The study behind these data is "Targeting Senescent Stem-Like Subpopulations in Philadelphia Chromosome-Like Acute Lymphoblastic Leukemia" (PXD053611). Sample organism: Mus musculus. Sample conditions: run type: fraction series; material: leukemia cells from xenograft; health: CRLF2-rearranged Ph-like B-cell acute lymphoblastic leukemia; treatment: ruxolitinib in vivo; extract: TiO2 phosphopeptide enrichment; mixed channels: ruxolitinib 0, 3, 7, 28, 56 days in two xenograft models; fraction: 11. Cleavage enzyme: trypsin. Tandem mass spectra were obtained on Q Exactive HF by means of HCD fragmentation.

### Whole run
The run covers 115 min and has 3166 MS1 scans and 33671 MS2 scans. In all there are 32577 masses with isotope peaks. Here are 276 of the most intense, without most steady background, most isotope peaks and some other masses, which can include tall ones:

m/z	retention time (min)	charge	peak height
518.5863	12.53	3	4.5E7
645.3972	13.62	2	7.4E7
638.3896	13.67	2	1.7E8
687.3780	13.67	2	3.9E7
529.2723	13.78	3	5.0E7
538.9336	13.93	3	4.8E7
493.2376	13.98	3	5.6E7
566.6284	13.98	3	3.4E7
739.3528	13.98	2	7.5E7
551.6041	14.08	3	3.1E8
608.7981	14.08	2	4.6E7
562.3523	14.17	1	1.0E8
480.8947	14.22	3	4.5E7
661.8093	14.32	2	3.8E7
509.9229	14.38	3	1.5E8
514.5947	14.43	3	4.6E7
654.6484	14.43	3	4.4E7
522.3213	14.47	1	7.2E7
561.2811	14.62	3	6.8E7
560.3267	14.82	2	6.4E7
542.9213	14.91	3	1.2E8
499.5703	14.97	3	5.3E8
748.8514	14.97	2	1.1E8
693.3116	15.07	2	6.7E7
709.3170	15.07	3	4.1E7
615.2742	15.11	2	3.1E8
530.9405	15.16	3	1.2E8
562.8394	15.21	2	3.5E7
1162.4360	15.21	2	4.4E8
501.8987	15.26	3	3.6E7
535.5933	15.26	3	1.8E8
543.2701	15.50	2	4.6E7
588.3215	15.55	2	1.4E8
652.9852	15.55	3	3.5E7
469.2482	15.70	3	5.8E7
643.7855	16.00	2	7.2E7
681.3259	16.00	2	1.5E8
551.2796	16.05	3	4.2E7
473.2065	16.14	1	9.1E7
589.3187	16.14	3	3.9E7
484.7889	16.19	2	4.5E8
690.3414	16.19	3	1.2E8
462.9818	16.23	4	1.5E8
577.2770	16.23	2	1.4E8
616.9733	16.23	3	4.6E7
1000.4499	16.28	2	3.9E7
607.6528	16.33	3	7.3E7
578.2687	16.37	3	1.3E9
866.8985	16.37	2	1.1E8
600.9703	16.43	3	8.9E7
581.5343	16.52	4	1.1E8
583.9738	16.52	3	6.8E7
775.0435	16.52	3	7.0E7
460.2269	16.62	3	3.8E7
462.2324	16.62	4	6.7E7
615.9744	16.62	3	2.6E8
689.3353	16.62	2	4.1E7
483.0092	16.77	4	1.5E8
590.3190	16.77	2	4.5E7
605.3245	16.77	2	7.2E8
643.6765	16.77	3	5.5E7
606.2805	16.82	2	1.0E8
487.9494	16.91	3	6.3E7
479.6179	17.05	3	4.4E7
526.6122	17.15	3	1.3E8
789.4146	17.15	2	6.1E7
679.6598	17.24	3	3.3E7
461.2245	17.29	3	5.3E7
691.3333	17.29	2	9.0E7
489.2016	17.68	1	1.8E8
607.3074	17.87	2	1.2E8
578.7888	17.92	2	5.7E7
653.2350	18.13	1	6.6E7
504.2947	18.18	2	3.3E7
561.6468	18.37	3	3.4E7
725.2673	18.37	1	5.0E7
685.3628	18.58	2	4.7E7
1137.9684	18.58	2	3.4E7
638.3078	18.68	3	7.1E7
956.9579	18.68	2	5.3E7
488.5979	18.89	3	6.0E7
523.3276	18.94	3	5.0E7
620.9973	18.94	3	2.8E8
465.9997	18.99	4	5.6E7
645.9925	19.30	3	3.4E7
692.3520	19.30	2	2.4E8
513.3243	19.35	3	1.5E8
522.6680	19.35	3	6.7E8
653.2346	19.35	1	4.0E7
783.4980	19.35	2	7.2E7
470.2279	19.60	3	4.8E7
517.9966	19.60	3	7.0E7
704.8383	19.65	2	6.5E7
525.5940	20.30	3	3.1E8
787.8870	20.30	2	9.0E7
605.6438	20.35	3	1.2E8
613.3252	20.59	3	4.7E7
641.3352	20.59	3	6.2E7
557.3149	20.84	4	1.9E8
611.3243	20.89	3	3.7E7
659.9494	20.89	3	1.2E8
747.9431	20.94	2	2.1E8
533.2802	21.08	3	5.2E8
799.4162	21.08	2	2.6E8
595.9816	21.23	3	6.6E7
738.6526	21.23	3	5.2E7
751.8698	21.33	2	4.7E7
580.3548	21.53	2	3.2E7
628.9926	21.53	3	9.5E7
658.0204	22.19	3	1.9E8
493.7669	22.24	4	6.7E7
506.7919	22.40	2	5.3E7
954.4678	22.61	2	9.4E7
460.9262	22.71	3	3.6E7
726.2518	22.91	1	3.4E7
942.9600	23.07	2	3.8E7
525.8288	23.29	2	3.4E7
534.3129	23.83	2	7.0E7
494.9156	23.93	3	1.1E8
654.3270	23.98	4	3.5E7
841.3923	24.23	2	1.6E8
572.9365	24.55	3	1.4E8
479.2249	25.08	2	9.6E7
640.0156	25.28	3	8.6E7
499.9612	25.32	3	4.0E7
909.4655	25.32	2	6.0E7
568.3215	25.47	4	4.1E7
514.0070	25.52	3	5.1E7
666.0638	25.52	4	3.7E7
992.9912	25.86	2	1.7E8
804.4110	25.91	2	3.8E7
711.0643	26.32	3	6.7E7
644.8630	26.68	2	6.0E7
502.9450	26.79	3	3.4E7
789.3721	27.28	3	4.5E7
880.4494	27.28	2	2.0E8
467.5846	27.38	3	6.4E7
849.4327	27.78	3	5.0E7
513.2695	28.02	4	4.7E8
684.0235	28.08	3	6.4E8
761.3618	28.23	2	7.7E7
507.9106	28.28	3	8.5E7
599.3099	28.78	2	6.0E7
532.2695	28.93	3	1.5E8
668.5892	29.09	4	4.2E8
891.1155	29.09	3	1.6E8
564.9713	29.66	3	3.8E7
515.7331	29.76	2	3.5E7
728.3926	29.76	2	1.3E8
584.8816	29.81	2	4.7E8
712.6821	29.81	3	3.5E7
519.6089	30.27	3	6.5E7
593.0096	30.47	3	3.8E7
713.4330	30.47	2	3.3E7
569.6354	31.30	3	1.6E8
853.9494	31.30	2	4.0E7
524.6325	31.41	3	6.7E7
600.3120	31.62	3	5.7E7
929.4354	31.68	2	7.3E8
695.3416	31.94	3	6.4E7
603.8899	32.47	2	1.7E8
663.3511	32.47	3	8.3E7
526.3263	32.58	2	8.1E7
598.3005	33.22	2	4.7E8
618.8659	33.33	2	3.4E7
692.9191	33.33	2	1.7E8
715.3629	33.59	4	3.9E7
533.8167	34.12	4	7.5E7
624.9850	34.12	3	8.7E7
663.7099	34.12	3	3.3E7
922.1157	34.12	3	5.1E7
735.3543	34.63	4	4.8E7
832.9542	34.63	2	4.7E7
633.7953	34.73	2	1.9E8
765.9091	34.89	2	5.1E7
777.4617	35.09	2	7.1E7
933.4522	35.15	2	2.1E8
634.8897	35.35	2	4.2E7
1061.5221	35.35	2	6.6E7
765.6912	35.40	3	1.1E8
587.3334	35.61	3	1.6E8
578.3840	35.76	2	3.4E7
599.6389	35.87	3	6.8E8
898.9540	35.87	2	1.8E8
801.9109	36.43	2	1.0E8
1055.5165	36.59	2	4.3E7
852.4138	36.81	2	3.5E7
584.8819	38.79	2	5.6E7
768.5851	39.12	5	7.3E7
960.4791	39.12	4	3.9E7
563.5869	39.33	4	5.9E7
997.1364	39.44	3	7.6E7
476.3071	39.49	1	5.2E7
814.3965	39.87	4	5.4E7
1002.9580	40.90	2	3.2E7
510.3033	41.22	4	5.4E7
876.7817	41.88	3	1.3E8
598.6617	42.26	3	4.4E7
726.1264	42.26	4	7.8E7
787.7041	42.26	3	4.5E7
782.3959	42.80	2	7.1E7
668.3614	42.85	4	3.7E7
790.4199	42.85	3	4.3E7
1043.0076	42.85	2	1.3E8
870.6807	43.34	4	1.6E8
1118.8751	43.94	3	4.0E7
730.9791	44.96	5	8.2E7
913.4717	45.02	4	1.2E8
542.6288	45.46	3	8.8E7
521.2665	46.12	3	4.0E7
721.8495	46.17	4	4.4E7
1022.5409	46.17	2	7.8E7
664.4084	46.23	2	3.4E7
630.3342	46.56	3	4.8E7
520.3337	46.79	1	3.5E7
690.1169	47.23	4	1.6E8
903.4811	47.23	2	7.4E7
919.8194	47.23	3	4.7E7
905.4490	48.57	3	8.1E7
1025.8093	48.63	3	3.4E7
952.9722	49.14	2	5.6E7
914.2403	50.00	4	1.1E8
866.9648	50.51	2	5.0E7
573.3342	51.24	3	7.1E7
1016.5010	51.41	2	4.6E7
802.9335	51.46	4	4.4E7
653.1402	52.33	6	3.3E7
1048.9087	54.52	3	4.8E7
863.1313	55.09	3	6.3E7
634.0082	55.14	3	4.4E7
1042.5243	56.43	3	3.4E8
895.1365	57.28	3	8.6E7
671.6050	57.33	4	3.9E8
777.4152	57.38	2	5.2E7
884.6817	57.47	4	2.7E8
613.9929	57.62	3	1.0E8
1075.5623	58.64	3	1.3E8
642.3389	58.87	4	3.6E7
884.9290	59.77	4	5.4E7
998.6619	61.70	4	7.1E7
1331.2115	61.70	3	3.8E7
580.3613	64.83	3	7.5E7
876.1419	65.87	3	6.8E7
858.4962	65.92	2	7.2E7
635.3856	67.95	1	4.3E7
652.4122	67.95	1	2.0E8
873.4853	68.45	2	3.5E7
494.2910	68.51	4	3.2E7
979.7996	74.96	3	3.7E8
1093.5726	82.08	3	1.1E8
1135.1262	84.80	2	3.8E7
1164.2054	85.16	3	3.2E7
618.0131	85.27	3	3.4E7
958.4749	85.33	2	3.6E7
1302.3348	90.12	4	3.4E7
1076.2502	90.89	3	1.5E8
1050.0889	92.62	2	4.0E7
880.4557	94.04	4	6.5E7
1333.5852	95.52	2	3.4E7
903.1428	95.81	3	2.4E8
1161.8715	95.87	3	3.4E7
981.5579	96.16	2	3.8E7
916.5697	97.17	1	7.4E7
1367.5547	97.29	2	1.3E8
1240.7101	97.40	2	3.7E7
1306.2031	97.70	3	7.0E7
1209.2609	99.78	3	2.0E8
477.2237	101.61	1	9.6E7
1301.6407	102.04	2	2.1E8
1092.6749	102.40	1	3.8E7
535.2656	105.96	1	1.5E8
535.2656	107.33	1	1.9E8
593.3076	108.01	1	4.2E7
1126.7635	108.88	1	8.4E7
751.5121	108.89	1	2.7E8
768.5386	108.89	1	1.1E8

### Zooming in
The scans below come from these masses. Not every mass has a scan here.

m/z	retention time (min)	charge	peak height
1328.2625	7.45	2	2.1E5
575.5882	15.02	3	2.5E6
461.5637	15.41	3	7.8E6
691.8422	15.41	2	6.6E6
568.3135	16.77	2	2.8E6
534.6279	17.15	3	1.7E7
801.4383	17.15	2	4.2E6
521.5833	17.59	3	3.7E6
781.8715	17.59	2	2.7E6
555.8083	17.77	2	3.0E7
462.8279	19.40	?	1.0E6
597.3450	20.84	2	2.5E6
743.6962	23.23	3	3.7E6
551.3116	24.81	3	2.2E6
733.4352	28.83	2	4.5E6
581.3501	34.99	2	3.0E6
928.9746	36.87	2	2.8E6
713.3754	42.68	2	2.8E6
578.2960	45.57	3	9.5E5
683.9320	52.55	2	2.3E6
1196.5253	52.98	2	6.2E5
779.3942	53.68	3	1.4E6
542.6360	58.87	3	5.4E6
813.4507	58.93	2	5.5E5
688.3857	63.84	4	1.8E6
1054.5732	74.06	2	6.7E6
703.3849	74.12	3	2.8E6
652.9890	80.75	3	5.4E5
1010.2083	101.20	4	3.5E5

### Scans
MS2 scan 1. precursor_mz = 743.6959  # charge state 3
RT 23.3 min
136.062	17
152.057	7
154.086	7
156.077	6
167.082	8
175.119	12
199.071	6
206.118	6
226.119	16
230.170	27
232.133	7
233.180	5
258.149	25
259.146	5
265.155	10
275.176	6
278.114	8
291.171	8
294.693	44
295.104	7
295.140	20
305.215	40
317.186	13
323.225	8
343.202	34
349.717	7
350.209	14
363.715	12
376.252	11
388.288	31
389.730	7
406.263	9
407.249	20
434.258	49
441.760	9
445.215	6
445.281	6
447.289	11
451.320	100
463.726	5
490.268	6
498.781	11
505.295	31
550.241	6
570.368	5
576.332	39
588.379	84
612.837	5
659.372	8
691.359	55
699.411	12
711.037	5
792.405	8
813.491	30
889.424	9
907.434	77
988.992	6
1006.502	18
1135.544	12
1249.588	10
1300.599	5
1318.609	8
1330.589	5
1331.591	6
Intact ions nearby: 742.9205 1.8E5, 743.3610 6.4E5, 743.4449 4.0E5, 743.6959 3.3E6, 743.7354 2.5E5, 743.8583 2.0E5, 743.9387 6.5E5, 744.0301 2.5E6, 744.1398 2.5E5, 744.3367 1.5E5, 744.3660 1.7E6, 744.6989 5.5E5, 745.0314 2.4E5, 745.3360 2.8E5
Call: [TMTpro]-EAADTDVENS[Phospho]PQHK[TMTpro] [99%]
Annotation: 226.119: int. PQ, 294.693: y2^2+, 305.215: tag ion, 350.209: y3-NH3^2+, 406.263: a1, 407.249: y4^2+, 434.258: b1, 441.760: y5-H3PO4^2+, 451.320: y1, 498.781: y6-H3PO4^2+, 505.295: b2, 570.368: y2-H2O, 576.332: b3, 588.379: y2, 612.837: y8-H3PO4^2+, 691.359: b4, 699.411: y3-NH3, 711.037: prec-H3PO4^3+, 792.405: b5, 813.491: y4, 889.424: b6-H2O, 907.434: b6, 1006.502: b7, 1135.544: b8, 1249.588: b9, 1318.609: b10-H3PO4

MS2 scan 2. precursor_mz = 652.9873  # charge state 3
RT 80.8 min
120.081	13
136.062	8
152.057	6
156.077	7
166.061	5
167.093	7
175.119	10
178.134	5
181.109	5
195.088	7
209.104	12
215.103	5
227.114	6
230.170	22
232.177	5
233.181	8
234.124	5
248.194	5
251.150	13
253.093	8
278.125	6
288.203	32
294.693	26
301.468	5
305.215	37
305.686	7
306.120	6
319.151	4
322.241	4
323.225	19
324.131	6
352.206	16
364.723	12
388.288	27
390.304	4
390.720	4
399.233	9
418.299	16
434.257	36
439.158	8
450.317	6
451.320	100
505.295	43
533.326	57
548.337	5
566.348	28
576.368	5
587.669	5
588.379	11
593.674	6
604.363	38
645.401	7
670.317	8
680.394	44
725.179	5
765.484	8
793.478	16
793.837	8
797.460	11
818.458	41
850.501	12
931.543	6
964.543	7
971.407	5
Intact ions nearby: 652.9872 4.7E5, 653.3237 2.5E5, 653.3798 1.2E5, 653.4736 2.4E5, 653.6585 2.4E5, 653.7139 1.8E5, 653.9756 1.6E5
Call: [TMTpro]-LDFIGNS[Phospho]T[Phospho]GHK[TMTpro] [99%]
Annotation: 120.081: Imm-F, 294.693: y2^2+, 305.215: tag ion, 364.723: y4-H3PO4^2+, 390.304: a1, 418.299: b1, 451.320: y1, 533.326: b2, 588.379: y2, 645.401: y3, 680.394: b3, 765.484: a4, 793.478: b4, 850.501: b5, 964.543: b6

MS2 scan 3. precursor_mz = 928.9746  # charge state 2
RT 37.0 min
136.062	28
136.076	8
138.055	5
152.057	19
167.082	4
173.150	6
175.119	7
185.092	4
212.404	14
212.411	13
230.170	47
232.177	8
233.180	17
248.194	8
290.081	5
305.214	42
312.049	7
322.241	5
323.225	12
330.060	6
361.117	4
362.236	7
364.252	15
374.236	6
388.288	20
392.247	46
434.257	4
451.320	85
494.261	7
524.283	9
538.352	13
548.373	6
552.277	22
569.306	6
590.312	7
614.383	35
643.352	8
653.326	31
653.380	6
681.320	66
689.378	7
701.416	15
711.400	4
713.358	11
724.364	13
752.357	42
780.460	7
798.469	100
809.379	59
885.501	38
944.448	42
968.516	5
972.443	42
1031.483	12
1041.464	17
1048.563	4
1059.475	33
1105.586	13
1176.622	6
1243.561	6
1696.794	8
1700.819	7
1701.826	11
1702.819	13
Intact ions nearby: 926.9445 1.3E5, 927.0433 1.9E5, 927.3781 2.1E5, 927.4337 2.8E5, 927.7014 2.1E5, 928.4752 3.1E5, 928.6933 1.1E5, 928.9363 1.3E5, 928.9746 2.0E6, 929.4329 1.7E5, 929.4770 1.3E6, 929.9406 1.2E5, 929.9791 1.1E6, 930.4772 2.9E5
Call: [TMTpro]-SC[Carbamidomethyl]EAGYSPSYK[TMTpro] [99%]
Annotation: 136.076: Imm-Y, 167.082: int. SP-H2O, 185.092: int. SP, 290.081: int. C[Carbamidomethyl]E, 305.214: tag ion, 361.117: int. C[Carbamidomethyl]EA, 364.252: a1, 392.247: b1, 451.320: y1, 524.283: a2, 552.277: b2, 614.383: y2, 681.320: b3, 701.416: y3, 724.364: a4, 752.357: b4, 780.460: y4-H2O, 798.469: y4, 809.379: b5, 885.501: y5, 944.448: a6, 972.443: b6, 1031.483: a7, 1041.464: b7-H2O, 1048.563: y6, 1059.475: b7, 1105.586: y7, 1176.622: y8, 1243.561: b9

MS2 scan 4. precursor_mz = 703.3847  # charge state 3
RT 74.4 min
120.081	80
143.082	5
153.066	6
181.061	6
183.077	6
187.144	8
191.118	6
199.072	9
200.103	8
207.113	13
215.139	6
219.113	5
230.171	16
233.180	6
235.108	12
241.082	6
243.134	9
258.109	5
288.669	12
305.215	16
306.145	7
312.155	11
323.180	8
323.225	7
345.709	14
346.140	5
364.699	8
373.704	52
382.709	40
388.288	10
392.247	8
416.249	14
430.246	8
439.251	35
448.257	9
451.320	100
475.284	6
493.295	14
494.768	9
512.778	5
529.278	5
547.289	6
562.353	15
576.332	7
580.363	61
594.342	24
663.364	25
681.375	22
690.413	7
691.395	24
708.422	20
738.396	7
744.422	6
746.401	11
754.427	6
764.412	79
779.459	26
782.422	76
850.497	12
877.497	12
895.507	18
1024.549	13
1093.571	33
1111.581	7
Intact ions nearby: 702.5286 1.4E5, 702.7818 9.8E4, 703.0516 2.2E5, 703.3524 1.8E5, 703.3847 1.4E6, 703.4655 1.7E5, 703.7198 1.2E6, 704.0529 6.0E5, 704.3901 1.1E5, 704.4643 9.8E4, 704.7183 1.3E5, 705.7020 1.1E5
Call: [TMTpro]-STTSTIESFAAQEK[TMTpro] [99%]
Annotation: 120.081: Imm-F, 143.082: int. AA, 187.144: int. TI-CO, 191.118: int. FA-CO, 200.103: int. AQ, 207.113: int. SF-CO, 215.139: int. TI, 219.113: int. FA, 235.108: int. SF, 243.134: int. IE, 258.109: int. QE, 305.215: tag ion, 306.145: int. SFA, 345.709: y3-H2O^2+, 392.247: b1, 451.320: y1, 475.284: b2-H2O, 493.295: b2, 562.353: y2-H2O, 576.332: b3-H2O, 580.363: y2, 594.342: b3, 663.364: b4-H2O, 681.375: b4, 690.413: y3-H2O, 691.395: y3-NH3, 708.422: y3, 754.427: a5, 764.412: b5-H2O, 779.459: y4, 782.422: b5, 850.497: y5, 877.497: b6-H2O, 895.507: b6, 1024.549: b7, 1093.571: b8-H2O, 1111.581: b8

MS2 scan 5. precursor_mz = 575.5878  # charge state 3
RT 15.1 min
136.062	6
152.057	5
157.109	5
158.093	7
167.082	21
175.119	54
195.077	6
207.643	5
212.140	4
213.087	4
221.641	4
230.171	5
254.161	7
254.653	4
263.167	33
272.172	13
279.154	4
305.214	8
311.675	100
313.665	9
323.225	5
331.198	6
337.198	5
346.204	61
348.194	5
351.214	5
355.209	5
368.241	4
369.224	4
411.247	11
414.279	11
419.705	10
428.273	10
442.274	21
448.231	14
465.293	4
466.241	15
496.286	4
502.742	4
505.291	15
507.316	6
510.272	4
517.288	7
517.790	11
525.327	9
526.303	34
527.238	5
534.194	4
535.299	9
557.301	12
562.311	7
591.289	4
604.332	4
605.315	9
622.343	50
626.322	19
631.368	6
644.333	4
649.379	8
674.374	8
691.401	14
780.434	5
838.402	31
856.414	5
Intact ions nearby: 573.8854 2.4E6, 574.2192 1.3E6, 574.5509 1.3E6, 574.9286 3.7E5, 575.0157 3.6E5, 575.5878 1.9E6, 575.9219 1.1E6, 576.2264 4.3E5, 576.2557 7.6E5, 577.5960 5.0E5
Call: unknown

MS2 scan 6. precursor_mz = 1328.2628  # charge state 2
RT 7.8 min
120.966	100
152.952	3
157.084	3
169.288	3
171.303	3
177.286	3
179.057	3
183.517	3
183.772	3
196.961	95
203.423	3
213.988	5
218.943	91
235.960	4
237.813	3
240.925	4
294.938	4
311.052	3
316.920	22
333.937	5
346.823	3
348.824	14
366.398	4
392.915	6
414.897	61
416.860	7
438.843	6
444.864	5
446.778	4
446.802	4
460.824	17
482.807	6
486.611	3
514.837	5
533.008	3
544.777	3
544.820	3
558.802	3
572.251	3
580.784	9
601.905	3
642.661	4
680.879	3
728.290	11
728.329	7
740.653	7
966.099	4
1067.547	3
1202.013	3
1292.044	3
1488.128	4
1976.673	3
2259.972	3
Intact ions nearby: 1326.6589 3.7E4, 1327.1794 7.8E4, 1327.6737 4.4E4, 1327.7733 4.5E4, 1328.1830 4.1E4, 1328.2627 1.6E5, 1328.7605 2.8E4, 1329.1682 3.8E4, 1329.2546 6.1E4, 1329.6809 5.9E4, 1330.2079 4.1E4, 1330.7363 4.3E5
Call: unassigned

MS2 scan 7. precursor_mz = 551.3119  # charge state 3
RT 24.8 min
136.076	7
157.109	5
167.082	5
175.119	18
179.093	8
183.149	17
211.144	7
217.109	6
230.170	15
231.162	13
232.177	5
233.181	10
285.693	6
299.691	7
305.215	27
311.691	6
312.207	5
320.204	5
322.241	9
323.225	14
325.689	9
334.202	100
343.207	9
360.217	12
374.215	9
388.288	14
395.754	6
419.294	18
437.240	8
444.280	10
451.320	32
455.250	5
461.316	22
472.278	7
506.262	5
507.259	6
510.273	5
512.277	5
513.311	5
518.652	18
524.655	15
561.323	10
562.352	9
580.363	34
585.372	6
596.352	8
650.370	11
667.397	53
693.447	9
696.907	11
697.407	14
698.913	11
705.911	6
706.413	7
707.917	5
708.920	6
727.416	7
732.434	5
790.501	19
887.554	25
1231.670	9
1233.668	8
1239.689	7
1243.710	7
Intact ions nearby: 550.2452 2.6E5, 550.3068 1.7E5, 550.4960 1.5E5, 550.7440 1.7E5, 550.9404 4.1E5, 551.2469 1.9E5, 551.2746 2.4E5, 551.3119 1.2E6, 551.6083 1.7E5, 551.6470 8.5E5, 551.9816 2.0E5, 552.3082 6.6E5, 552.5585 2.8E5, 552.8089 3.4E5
Call: [TMTpro]-RTET[Phospho]VVEK[TMTpro] via the M+2 peak [35%] / [TMTpro]-RT[Phospho]ETVVEK[TMTpro] via the M+2 peak [10%] / something unlisted [55%]
Annotation (best match): 231.162: b1^2+, 305.215: tag ion, 451.320: y1, 461.316: b1, 562.352: y2-H2O, 580.363: y2

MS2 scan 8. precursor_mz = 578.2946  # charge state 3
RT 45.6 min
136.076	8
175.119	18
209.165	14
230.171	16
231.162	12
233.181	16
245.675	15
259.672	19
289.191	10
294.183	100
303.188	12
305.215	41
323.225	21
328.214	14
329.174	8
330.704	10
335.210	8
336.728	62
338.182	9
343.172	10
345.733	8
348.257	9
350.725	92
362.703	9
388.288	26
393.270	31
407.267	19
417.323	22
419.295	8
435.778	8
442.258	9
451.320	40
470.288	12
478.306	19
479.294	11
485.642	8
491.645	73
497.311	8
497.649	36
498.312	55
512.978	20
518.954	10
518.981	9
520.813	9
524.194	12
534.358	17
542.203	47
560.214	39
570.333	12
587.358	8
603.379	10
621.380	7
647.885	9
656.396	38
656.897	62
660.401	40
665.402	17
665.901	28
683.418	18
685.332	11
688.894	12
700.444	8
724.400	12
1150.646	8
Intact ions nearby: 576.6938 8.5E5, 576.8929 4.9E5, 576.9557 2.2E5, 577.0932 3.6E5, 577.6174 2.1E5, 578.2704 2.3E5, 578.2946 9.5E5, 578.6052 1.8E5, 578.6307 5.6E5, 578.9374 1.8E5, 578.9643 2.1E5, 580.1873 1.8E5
Call: [TMTpro]-RGS[Phospho]LLGS[Phospho]M[Oxidation]K[TMTpro] [99%]
Annotation: 231.162: b1^2+, 259.672: b2^2+, 294.183: b3-H3PO4^2+, 305.215: tag ion, 343.172: b3^2+, 350.725: b4-H3PO4^2+, 362.703: y4-H3PO4^2+, 407.267: b5-H3PO4^2+, 435.778: b6-H3PO4^2+, 451.320: y1, 534.358: y2-CH4SO, 587.358: b3-H3PO4, 685.332: b3, 700.444: b4-H3PO4, 724.400: y4-H3PO4

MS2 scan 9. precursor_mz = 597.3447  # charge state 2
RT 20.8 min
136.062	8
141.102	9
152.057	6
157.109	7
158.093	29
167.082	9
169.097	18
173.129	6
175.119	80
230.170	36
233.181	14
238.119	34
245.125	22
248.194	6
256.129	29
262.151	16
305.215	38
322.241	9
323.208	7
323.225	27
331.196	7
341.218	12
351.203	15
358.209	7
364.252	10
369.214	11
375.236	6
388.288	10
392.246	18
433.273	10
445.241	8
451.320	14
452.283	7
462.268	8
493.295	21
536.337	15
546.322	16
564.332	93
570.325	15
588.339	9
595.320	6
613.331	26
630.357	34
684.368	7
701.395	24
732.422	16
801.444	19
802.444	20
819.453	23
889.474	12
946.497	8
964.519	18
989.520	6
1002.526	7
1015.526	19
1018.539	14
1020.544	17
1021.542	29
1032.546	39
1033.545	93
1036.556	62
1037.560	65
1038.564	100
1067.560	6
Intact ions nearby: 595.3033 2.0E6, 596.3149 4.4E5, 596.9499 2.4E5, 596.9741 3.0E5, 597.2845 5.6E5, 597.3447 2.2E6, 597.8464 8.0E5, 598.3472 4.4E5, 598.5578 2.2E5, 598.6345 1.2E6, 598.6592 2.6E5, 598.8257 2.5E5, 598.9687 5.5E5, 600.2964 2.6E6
Call: [TMTpro]-STAPASLSR [99%]
Annotation: 157.109: y1-H2O, 158.093: y1-NH3, 175.119: y1, 238.119: int. PAS-H2O, 245.125: y2-NH3, 256.129: int. PAS, 262.151: y2, 305.215: tag ion, 351.203: y7^2+, 358.209: y3-NH3, 364.252: a1, 369.214: int. PASL, 375.236: y3, 392.246: b1, 445.241: y4-NH3, 462.268: y4, 493.295: b2, 536.337: a3, 546.322: b3-H2O, 564.332: b3, 588.339: prec-H2O^2+, 613.331: y6-NH3, 630.357: y6, 684.368: y7-NH3, 701.395: y7, 732.422: b5, 801.444: b6-H2O, 802.444: y8, 819.453: b6

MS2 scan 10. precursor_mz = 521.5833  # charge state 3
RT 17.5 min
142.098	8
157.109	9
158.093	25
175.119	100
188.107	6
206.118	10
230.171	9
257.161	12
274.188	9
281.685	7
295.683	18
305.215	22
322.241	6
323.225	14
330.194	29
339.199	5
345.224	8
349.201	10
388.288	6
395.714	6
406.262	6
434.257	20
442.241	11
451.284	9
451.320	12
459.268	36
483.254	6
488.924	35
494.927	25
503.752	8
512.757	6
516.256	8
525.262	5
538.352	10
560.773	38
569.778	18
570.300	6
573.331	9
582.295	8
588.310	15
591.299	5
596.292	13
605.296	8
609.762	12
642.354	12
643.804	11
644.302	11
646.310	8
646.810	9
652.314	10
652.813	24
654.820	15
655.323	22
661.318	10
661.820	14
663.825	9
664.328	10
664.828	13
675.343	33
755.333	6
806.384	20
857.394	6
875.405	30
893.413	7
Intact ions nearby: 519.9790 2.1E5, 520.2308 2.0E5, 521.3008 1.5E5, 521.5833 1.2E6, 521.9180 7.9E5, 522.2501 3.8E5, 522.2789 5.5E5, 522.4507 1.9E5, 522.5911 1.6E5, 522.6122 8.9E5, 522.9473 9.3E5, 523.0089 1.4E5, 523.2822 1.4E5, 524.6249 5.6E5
Call: [TMTpro]-ERS[Phospho]MSENAVR [99%]
Annotation: 157.109: y1-H2O, 158.093: y1-NH3, 175.119: y1, 257.161: y2-NH3, 274.188: y2, 295.683: b2^2+, 305.215: tag ion, 330.194: b3-H3PO4^2+, 345.224: y3, 395.714: b4-H3PO4^2+, 406.262: a1, 434.257: b1, 442.241: y4-NH3, 459.268: y4, 488.924: prec-H3PO4^3+, 503.752: b6-H3PO4^2+, 516.256: y9-H3PO4^2+, 560.773: b7-H3PO4^2+, 570.300: y5-H2O, 573.331: b2-NH3, 588.310: y5, 596.292: b8-H3PO4^2+, 609.762: b7^2+, 675.343: y6, 806.384: y7, 875.405: y8-H3PO4

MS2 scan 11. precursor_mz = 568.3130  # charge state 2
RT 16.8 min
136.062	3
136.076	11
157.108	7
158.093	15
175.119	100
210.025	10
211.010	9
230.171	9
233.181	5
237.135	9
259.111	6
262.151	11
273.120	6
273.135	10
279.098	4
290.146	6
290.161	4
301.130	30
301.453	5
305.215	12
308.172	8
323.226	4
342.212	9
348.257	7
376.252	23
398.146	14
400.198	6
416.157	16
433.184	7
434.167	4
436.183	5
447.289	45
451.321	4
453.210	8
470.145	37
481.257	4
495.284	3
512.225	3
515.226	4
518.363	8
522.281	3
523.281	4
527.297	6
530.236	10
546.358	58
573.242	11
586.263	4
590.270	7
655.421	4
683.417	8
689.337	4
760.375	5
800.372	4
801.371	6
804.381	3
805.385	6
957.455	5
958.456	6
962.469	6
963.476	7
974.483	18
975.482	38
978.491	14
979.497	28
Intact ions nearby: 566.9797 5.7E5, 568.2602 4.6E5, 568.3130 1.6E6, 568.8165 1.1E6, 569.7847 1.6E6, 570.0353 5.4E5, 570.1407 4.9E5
Call: [TMTpro]-AAVHYDR [99%]
Annotation: 136.076: Imm-Y, 157.108: y1-H2O, 158.093: y1-NH3, 175.119: y1, 237.135: int. VH, 273.120: y2-NH3, 273.135: int. HY-CO, 279.098: int. YD, 290.146: y2, 301.130: int. HY, 305.215: tag ion, 308.172: int. AVH, 342.212: b4^2+, 348.257: a1, 376.252: b1, 400.198: int. VHY, 416.157: int. HYD, 436.183: y3-NH3, 447.289: b2, 453.210: y3, 481.257: b6^2+, 515.226: int. VHYD, 518.363: a3, 546.358: b3, 573.242: y4-NH3, 590.270: y4, 655.421: a4, 683.417: b4, 689.337: y5, 760.375: y6

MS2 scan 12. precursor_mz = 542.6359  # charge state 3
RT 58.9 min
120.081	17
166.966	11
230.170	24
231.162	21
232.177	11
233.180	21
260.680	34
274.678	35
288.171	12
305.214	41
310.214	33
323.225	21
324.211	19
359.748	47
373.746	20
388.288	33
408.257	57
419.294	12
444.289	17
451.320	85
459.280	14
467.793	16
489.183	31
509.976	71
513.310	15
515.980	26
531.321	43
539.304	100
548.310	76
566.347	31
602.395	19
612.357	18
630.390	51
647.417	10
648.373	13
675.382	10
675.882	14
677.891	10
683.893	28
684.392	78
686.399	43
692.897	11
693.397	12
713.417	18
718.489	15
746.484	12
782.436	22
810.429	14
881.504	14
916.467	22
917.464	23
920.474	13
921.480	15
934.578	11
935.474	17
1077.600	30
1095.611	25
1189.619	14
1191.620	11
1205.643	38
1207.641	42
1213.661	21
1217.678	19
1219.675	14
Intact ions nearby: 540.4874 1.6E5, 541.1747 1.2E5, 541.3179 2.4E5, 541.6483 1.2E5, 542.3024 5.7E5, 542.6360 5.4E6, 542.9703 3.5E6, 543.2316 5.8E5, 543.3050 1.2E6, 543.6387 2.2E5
Call: [TMTpro]-RSVVS[Phospho]FDK[TMTpro] [99%]
Annotation: 120.081: Imm-F, 231.162: b1^2+, 274.678: b2^2+, 305.214: tag ion, 324.211: b3^2+, 373.746: b4^2+, 408.257: b5-H3PO4^2+, 451.320: y1, 509.976: prec-H3PO4^3+, 531.321: b2-NH3, 539.304: b7-H3PO4^2+, 566.347: y2, 630.390: b3-NH3, 647.417: b3, 713.417: y3, 718.489: a4, 746.484: b4, 782.436: y4-H3PO4, 881.504: y5-H3PO4, 1077.600: b7-H3PO4

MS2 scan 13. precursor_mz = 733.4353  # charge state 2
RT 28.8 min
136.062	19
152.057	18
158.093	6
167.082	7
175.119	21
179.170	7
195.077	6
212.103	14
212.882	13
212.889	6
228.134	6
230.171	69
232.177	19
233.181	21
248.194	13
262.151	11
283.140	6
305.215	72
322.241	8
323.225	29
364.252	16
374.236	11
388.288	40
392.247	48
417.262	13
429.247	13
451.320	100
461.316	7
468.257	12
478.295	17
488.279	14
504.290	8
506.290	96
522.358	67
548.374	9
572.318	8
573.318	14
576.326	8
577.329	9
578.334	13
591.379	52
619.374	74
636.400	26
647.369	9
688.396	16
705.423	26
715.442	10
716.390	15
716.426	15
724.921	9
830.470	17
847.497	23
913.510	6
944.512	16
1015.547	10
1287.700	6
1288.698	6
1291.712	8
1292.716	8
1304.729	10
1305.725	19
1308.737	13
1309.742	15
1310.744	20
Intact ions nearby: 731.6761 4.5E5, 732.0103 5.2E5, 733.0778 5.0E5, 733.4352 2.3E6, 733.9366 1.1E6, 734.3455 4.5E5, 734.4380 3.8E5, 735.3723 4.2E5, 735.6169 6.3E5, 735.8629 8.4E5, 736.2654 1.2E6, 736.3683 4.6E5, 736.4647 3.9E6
Call: [TMTpro]-SNLNPNAK[TMTpro] [99%]
Annotation: 212.103: int. NP, 228.134: int. NL, 283.140: int. PNA, 305.215: tag ion, 364.252: a1, 392.247: b1, 451.320: y1, 478.295: a2, 488.279: b2-H2O, 506.290: b2, 522.358: y2, 591.379: a3, 619.374: b3, 636.400: y3, 715.442: y4-H2O, 716.390: b4-NH3, 716.426: y4-NH3, 724.921: prec-NH3^2+, 830.470: b5, 847.497: y5, 944.512: b6, 1015.547: b7

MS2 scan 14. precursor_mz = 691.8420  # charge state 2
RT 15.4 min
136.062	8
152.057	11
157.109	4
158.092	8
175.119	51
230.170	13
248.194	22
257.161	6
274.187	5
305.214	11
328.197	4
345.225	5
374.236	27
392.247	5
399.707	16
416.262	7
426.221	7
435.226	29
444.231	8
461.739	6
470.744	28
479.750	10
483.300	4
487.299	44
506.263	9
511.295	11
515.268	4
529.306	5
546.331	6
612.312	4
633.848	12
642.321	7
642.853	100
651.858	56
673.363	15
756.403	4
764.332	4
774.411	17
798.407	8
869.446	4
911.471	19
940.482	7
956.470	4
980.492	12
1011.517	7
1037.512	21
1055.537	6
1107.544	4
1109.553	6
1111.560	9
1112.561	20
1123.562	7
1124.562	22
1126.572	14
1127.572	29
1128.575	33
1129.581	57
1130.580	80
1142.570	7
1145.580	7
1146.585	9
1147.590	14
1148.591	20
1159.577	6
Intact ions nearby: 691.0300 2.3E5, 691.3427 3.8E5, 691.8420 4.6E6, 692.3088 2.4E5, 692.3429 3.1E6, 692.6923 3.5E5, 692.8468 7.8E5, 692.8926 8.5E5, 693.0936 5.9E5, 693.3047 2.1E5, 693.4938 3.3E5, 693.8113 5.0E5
Call: [TMTpro]-S[Phospho]HTGEAAAVR [95%]
Annotation: 157.109: y1-H2O, 158.092: y1-NH3, 175.119: y1, 257.161: y2-NH3, 274.187: y2, 305.214: tag ion, 328.197: y3-NH3, 345.225: y3, 399.707: b5-H3PO4^2+, 416.262: y4, 435.226: b6-H3PO4^2+, 470.744: b7-H3PO4^2+, 487.299: y5, 506.263: b8-H3PO4^2+, 511.295: b2-H3PO4, 642.853: prec-H3PO4^2+, 673.363: y7, 756.403: y8-H2O, 774.411: y8, 798.407: b5-H3PO4, 869.446: b6-H3PO4, 911.471: y9, 940.482: b7-H3PO4, 1011.517: b8-H3PO4

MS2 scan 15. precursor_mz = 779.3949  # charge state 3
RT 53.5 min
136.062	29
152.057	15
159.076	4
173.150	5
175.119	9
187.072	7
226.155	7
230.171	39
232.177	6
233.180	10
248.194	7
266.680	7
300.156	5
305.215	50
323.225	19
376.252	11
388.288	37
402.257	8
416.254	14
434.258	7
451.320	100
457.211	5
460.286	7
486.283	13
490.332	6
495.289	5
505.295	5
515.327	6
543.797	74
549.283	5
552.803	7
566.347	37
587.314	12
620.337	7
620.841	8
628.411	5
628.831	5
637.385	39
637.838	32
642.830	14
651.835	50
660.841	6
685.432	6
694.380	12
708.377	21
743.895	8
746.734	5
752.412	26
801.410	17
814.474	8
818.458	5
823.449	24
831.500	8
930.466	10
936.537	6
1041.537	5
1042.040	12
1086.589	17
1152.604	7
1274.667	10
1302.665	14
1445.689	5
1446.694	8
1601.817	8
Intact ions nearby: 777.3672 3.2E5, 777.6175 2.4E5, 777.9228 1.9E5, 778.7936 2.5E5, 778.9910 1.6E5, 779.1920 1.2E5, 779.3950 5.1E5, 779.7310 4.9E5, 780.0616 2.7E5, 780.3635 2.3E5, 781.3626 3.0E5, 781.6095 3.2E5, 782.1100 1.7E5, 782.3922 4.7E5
Call: [TMTpro]-ARLGEAS[Phospho]DSELADADK[TMTpro] [98%]
Annotation: 159.076: int. GE-CO, 187.072: int. GE, 266.680: b2^2+, 300.156: int. LGE, 305.215: tag ion, 323.225: b3^2+, 376.252: b1, 416.254: b5^2+, 451.320: y1, 486.283: b7-H3PO4^2+, 515.327: b2-NH3, 543.797: b8-H3PO4^2+, 566.347: y2, 587.314: b9-H3PO4^2+, 628.411: b3-NH3, 637.385: y3, 651.835: b10-H3PO4^2+, 685.432: b4-NH3, 708.377: b11-H3PO4^2+, 743.895: b12-H3PO4^2+, 746.734: prec-H3PO4^3+, 752.412: y4, 801.410: b13-H3PO4^2+, 814.474: b5-NH3, 823.449: y5, 831.500: b5, 936.537: y6, 1086.589: b8-H3PO4, 1152.604: y8, 1302.665: b10-H3PO4, 1601.817: b13-H3PO4

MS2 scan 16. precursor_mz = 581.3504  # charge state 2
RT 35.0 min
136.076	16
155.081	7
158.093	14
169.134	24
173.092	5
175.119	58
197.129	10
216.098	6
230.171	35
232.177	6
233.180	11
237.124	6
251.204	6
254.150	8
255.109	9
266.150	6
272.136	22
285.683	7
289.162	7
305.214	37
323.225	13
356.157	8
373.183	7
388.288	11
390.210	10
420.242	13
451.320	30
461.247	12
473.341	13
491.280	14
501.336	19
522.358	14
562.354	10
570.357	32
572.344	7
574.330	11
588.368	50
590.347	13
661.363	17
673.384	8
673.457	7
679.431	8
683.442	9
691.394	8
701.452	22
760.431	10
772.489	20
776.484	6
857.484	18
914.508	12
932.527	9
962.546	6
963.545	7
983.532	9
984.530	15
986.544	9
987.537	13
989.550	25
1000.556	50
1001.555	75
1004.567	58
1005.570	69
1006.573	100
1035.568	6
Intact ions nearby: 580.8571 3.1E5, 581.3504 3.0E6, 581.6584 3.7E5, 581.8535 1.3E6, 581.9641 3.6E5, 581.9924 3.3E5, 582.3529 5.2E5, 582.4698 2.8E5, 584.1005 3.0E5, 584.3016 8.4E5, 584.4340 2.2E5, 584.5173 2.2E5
Call: [TMTpro]-PVSIATNR [99%]
Annotation: 158.093: y1-NH3, 175.119: y1, 272.136: y2-NH3, 289.162: y2, 305.214: tag ion, 373.183: y3-NH3, 390.210: y3, 461.247: y4, 473.341: a2, 501.336: b2, 570.357: b3-H2O, 572.344: prec-H2O^2+, 574.330: y5, 588.368: b3, 661.363: y6, 673.457: a4, 683.442: b4-H2O, 701.452: b4, 760.431: y7, 772.489: b5

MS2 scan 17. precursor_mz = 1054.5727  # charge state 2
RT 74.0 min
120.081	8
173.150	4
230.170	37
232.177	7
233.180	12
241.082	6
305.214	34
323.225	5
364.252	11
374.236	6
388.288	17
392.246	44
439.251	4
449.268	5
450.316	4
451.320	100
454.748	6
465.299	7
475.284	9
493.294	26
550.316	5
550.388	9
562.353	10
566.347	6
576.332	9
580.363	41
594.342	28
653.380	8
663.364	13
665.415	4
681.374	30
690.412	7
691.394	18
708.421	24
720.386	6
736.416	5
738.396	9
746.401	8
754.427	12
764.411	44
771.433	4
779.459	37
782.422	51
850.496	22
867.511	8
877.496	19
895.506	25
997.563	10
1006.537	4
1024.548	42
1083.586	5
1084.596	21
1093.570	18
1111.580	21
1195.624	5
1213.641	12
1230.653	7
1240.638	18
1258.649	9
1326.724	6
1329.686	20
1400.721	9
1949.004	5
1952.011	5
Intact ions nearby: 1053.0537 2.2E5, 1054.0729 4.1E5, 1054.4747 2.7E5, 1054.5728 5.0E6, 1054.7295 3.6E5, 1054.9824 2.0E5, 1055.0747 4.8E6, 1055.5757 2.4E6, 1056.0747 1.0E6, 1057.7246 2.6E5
Same neutral mass as scan 4, in a different charge state and at about the same time. Recurring here: scan 4's b6, b7, b8, y1, y2, y3, y4 and y5.
Call: [TMTpro]-STTSTIESFAAQEK[TMTpro] [99%]
Annotation: 120.081: Imm-F, 305.214: tag ion, 364.252: a1, 392.246: b1, 451.320: y1, 465.299: a2, 475.284: b2-H2O, 493.294: b2, 562.353: y2-H2O, 566.347: a3, 576.332: b3-H2O, 580.363: y2, 594.342: b3, 653.380: a4, 663.364: b4-H2O, 681.374: b4, 690.412: y3-H2O, 691.394: y3-NH3, 708.421: y3, 754.427: a5, 764.411: b5-H2O, 779.459: y4, 782.422: b5, 850.496: y5, 867.511: a6, 877.496: b6-H2O, 895.506: b6, 997.563: y6, 1006.537: b7-H2O, 1024.548: b7, 1083.586: a8, 1084.596: y7, 1093.570: b8-H2O, 1111.580: b8, 1195.624: y8-H2O, 1213.641: y8, 1230.653: a9, 1240.638: b9-H2O, 1258.649: b9, 1326.724: y9, 1329.686: b10, 1400.721: b11

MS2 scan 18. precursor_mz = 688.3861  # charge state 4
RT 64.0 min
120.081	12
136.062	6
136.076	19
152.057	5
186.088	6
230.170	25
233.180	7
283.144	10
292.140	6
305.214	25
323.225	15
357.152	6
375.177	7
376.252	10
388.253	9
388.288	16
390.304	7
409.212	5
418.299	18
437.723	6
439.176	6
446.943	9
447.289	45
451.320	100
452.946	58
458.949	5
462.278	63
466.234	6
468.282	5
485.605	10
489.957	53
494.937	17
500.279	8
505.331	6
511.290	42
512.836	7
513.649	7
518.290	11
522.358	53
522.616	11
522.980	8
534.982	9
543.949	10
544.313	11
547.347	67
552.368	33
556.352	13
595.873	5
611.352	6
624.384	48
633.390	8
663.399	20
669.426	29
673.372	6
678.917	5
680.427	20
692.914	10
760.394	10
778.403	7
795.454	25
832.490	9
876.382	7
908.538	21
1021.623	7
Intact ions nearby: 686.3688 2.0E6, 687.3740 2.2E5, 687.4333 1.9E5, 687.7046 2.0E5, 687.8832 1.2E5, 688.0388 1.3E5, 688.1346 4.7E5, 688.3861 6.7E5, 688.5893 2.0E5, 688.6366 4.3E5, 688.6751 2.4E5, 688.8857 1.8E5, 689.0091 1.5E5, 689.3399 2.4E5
Call: [TMTpro]-ISSK[TMTpro]S[Phospho]PGHM[Oxidation]VILNQTK[TMTpro] via the M+2 peak [45%] / something unlisted [55%]
Annotation: 292.140: int. PGH, 305.214: tag ion, 390.304: a1, 418.299: b1, 439.176: int. PGHM[Oxidation], 451.320: y1, 494.937: b8^3+, 505.331: b2, 512.836: b4^2+, 543.949: b9^3+, 547.347: b5-H3PO4^2+, 552.368: y2, 595.873: b6-H3PO4^2+, 624.384: b7-H3PO4^2+, 663.399: prec-H3PO4^4+, 673.372: b7^2+, 680.427: y3, 692.914: b8-H3PO4^2+

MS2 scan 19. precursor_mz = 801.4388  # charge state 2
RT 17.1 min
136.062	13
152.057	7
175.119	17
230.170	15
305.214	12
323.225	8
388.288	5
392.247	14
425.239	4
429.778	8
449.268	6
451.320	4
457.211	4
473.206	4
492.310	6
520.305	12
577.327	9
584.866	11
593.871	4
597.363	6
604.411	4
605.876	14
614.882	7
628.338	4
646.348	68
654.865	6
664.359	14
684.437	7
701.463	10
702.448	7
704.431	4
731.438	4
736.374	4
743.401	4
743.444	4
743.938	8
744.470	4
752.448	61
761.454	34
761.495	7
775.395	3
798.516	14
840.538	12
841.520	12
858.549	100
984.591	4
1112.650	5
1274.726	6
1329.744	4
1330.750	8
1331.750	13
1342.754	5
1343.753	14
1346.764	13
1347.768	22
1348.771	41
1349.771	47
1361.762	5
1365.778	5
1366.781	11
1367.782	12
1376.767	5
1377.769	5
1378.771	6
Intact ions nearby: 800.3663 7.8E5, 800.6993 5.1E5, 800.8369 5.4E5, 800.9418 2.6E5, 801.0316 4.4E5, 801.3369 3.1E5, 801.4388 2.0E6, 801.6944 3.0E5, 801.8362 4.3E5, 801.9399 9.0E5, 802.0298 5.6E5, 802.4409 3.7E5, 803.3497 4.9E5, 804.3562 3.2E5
Call: [TMTpro]-SGAGS[Phospho]PPGK[TMTpro]R [99%]
Annotation: 175.119: y1, 305.214: tag ion, 392.247: b1, 429.778: y5^2+, 449.268: b2, 492.310: a3, 520.305: b3, 577.327: b4, 646.348: b5-H3PO4, 684.437: int. PPGK[TMTpro], 743.401: b6-H3PO4, 744.470: y4-NH3, 752.448: prec-H3PO4^2+, 761.495: y4, 841.520: y5-NH3, 858.549: y5, 984.591: y7-H3PO4, 1112.650: y9-H3PO4

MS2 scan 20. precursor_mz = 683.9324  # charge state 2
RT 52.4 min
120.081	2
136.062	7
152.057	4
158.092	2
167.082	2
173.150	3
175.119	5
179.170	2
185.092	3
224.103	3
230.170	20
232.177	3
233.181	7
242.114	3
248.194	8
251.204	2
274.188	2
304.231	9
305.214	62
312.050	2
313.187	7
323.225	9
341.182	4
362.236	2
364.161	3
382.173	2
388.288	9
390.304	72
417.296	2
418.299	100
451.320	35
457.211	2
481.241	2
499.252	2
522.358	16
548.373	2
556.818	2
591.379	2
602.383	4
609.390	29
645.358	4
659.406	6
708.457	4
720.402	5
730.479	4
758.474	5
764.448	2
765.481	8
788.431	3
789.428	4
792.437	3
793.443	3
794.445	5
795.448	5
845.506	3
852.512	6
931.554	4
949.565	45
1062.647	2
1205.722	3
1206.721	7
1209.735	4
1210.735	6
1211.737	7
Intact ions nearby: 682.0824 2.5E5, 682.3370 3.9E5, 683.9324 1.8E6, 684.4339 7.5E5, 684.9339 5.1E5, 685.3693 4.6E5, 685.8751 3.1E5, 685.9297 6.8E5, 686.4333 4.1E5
Call: [TMTpro]-LPSGVSAK[TMTpro] [99%]
Annotation: 167.082: int. PS-H2O, 185.092: int. PS, 224.103: int. PSG-H2O, 242.114: int. PSG, 305.214: tag ion, 341.182: int. PSGV, 390.304: a1, 418.299: b1, 451.320: y1, 499.252: int. PSGVSA, 522.358: y2, 591.379: y3-H2O, 602.383: b3, 609.390: y3, 659.406: b4, 708.457: y4, 730.479: a5, 758.474: b5, 765.481: y5, 845.506: b6, 852.512: y6, 931.554: y7-H2O, 949.565: y7

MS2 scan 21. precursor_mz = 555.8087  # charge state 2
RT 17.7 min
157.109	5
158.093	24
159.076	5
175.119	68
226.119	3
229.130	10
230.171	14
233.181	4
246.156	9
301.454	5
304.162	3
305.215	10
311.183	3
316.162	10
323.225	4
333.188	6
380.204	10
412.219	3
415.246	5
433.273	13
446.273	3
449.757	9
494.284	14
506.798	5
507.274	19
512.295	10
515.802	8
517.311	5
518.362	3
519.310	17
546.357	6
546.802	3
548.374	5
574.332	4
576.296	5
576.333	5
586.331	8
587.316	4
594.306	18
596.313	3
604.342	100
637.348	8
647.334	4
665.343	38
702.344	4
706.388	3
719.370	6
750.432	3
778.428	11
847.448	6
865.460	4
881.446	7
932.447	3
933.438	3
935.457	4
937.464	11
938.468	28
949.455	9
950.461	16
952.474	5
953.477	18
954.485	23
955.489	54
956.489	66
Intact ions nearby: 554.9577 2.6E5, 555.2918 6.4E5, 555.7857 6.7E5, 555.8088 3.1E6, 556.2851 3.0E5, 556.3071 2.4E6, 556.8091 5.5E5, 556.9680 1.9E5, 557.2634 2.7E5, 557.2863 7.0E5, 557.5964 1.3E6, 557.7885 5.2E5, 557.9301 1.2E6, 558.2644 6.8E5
Call: [TMTpro]-SDSALSAR [99%]
Annotation: 157.109: y1-H2O, 158.093: y1-NH3, 159.076: int. SA, 175.119: y1, 229.130: y2-NH3, 246.156: y2, 305.215: tag ion, 316.162: y3-NH3, 333.188: y3, 446.273: y4, 507.274: b2, 517.311: y5, 546.802: prec-H2O^2+, 576.296: b3-H2O, 586.331: y6-H2O, 587.316: y6-NH3, 594.306: b3, 604.342: y6, 637.348: a4, 647.334: b4-H2O, 665.343: b4, 702.344: y7-NH3, 719.370: y7, 750.432: a5, 778.428: b5, 847.448: b6-H2O, 865.460: b6

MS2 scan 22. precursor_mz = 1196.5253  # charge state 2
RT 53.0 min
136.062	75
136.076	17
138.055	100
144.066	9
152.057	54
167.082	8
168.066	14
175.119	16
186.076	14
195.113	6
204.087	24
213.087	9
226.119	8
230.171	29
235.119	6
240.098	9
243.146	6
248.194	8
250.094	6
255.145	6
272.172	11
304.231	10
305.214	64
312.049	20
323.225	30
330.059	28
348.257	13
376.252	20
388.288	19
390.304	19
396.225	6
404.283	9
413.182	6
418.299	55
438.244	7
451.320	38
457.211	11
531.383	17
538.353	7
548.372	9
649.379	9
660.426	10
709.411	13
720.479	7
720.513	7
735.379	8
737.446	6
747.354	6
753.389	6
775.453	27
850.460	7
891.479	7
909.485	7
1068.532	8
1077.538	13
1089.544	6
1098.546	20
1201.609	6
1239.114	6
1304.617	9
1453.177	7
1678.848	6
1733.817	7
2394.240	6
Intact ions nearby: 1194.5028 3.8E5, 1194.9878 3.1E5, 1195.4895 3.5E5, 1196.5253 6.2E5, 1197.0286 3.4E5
Call: [TMTpro]-LLEDS[Phospho]ESEDEAPPS[Phospho]RPR via the M+1 peak [60%] / [TMTpro]-LLEDS[Phospho]ES[Phospho]EDEAPPSRPR via the M+1 peak [15%] / [TMTpro]-LLEDSES[Phospho]EDEAPPS[Phospho]RPR via the M+1 peak [10%]
Annotation (best match): 175.119: y1, 255.145: y2-NH3, 272.172: y2, 305.214: tag ion, 390.304: a1, 418.299: b1, 531.383: b2, 660.426: b3, 775.453: b4, 891.479: y8-H3PO4, 1304.617: b9-H3PO4

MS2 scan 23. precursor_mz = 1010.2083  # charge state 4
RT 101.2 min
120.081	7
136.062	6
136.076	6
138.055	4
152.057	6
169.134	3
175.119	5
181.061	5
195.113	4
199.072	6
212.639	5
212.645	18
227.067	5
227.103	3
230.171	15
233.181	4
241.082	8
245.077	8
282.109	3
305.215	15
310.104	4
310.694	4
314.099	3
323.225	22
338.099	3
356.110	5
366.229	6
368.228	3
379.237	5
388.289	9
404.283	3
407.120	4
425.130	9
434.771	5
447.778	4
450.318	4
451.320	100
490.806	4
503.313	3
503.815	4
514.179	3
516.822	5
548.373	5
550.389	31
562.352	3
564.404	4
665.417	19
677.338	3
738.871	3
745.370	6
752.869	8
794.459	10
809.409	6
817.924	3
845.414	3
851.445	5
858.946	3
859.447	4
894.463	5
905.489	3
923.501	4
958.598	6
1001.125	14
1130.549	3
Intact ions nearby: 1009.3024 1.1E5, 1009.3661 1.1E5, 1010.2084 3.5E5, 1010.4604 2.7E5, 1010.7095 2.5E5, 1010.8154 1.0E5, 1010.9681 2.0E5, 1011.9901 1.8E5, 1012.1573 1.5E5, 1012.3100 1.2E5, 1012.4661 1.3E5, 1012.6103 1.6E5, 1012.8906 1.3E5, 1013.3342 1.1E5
Call: no reliable match

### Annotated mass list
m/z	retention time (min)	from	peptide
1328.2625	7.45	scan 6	unknown
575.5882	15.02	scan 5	unknown
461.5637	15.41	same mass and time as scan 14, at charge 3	[TMTpro]-S[Phospho]HTGEAAAVR
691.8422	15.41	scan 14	[TMTpro]-S[Phospho]HTGEAAAVR
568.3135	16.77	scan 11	[TMTpro]-AAVHYDR
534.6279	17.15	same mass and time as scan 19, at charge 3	[TMTpro]-SGAGS[Phospho]PPGK[TMTpro]R
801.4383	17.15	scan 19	[TMTpro]-SGAGS[Phospho]PPGK[TMTpro]R
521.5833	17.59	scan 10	[TMTpro]-ERS[Phospho]MSENAVR
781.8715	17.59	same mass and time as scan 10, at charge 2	[TMTpro]-ERS[Phospho]MSENAVR
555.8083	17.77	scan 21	[TMTpro]-SDSALSAR
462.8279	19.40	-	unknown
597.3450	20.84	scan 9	[TMTpro]-STAPASLSR
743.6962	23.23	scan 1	[TMTpro]-EAADTDVENS[Phospho]PQHK[TMTpro]
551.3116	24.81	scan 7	[TMTpro]-RTET[Phospho]VVEK[TMTpro] via the M+2 peak (only a guess)
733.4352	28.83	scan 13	[TMTpro]-SNLNPNAK[TMTpro]
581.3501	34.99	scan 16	[TMTpro]-PVSIATNR
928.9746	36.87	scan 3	[TMTpro]-SC[Carbamidomethyl]EAGYSPSYK[TMTpro]
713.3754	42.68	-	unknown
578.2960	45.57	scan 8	[TMTpro]-RGS[Phospho]LLGS[Phospho]M[Oxidation]K[TMTpro]
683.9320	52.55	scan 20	[TMTpro]-LPSGVSAK[TMTpro]
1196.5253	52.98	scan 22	[TMTpro]-LLEDS[Phospho]ESEDEAPPS[Phospho]RPR via the M+1 peak (site uncertain)
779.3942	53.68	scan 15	[TMTpro]-ARLGEAS[Phospho]DSELADADK[TMTpro]
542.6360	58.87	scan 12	[TMTpro]-RSVVS[Phospho]FDK[TMTpro]
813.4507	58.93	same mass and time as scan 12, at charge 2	[TMTpro]-RSVVS[Phospho]FDK[TMTpro]
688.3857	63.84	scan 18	[TMTpro]-ISSK[TMTpro]S[Phospho]PGHM[Oxidation]VILNQTK[TMTpro] via the M+2 peak (only a guess)
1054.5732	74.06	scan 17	[TMTpro]-STTSTIESFAAQEK[TMTpro]
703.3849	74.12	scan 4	[TMTpro]-STTSTIESFAAQEK[TMTpro]
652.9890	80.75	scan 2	[TMTpro]-LDFIGNS[Phospho]T[Phospho]GHK[TMTpro]
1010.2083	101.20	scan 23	unknown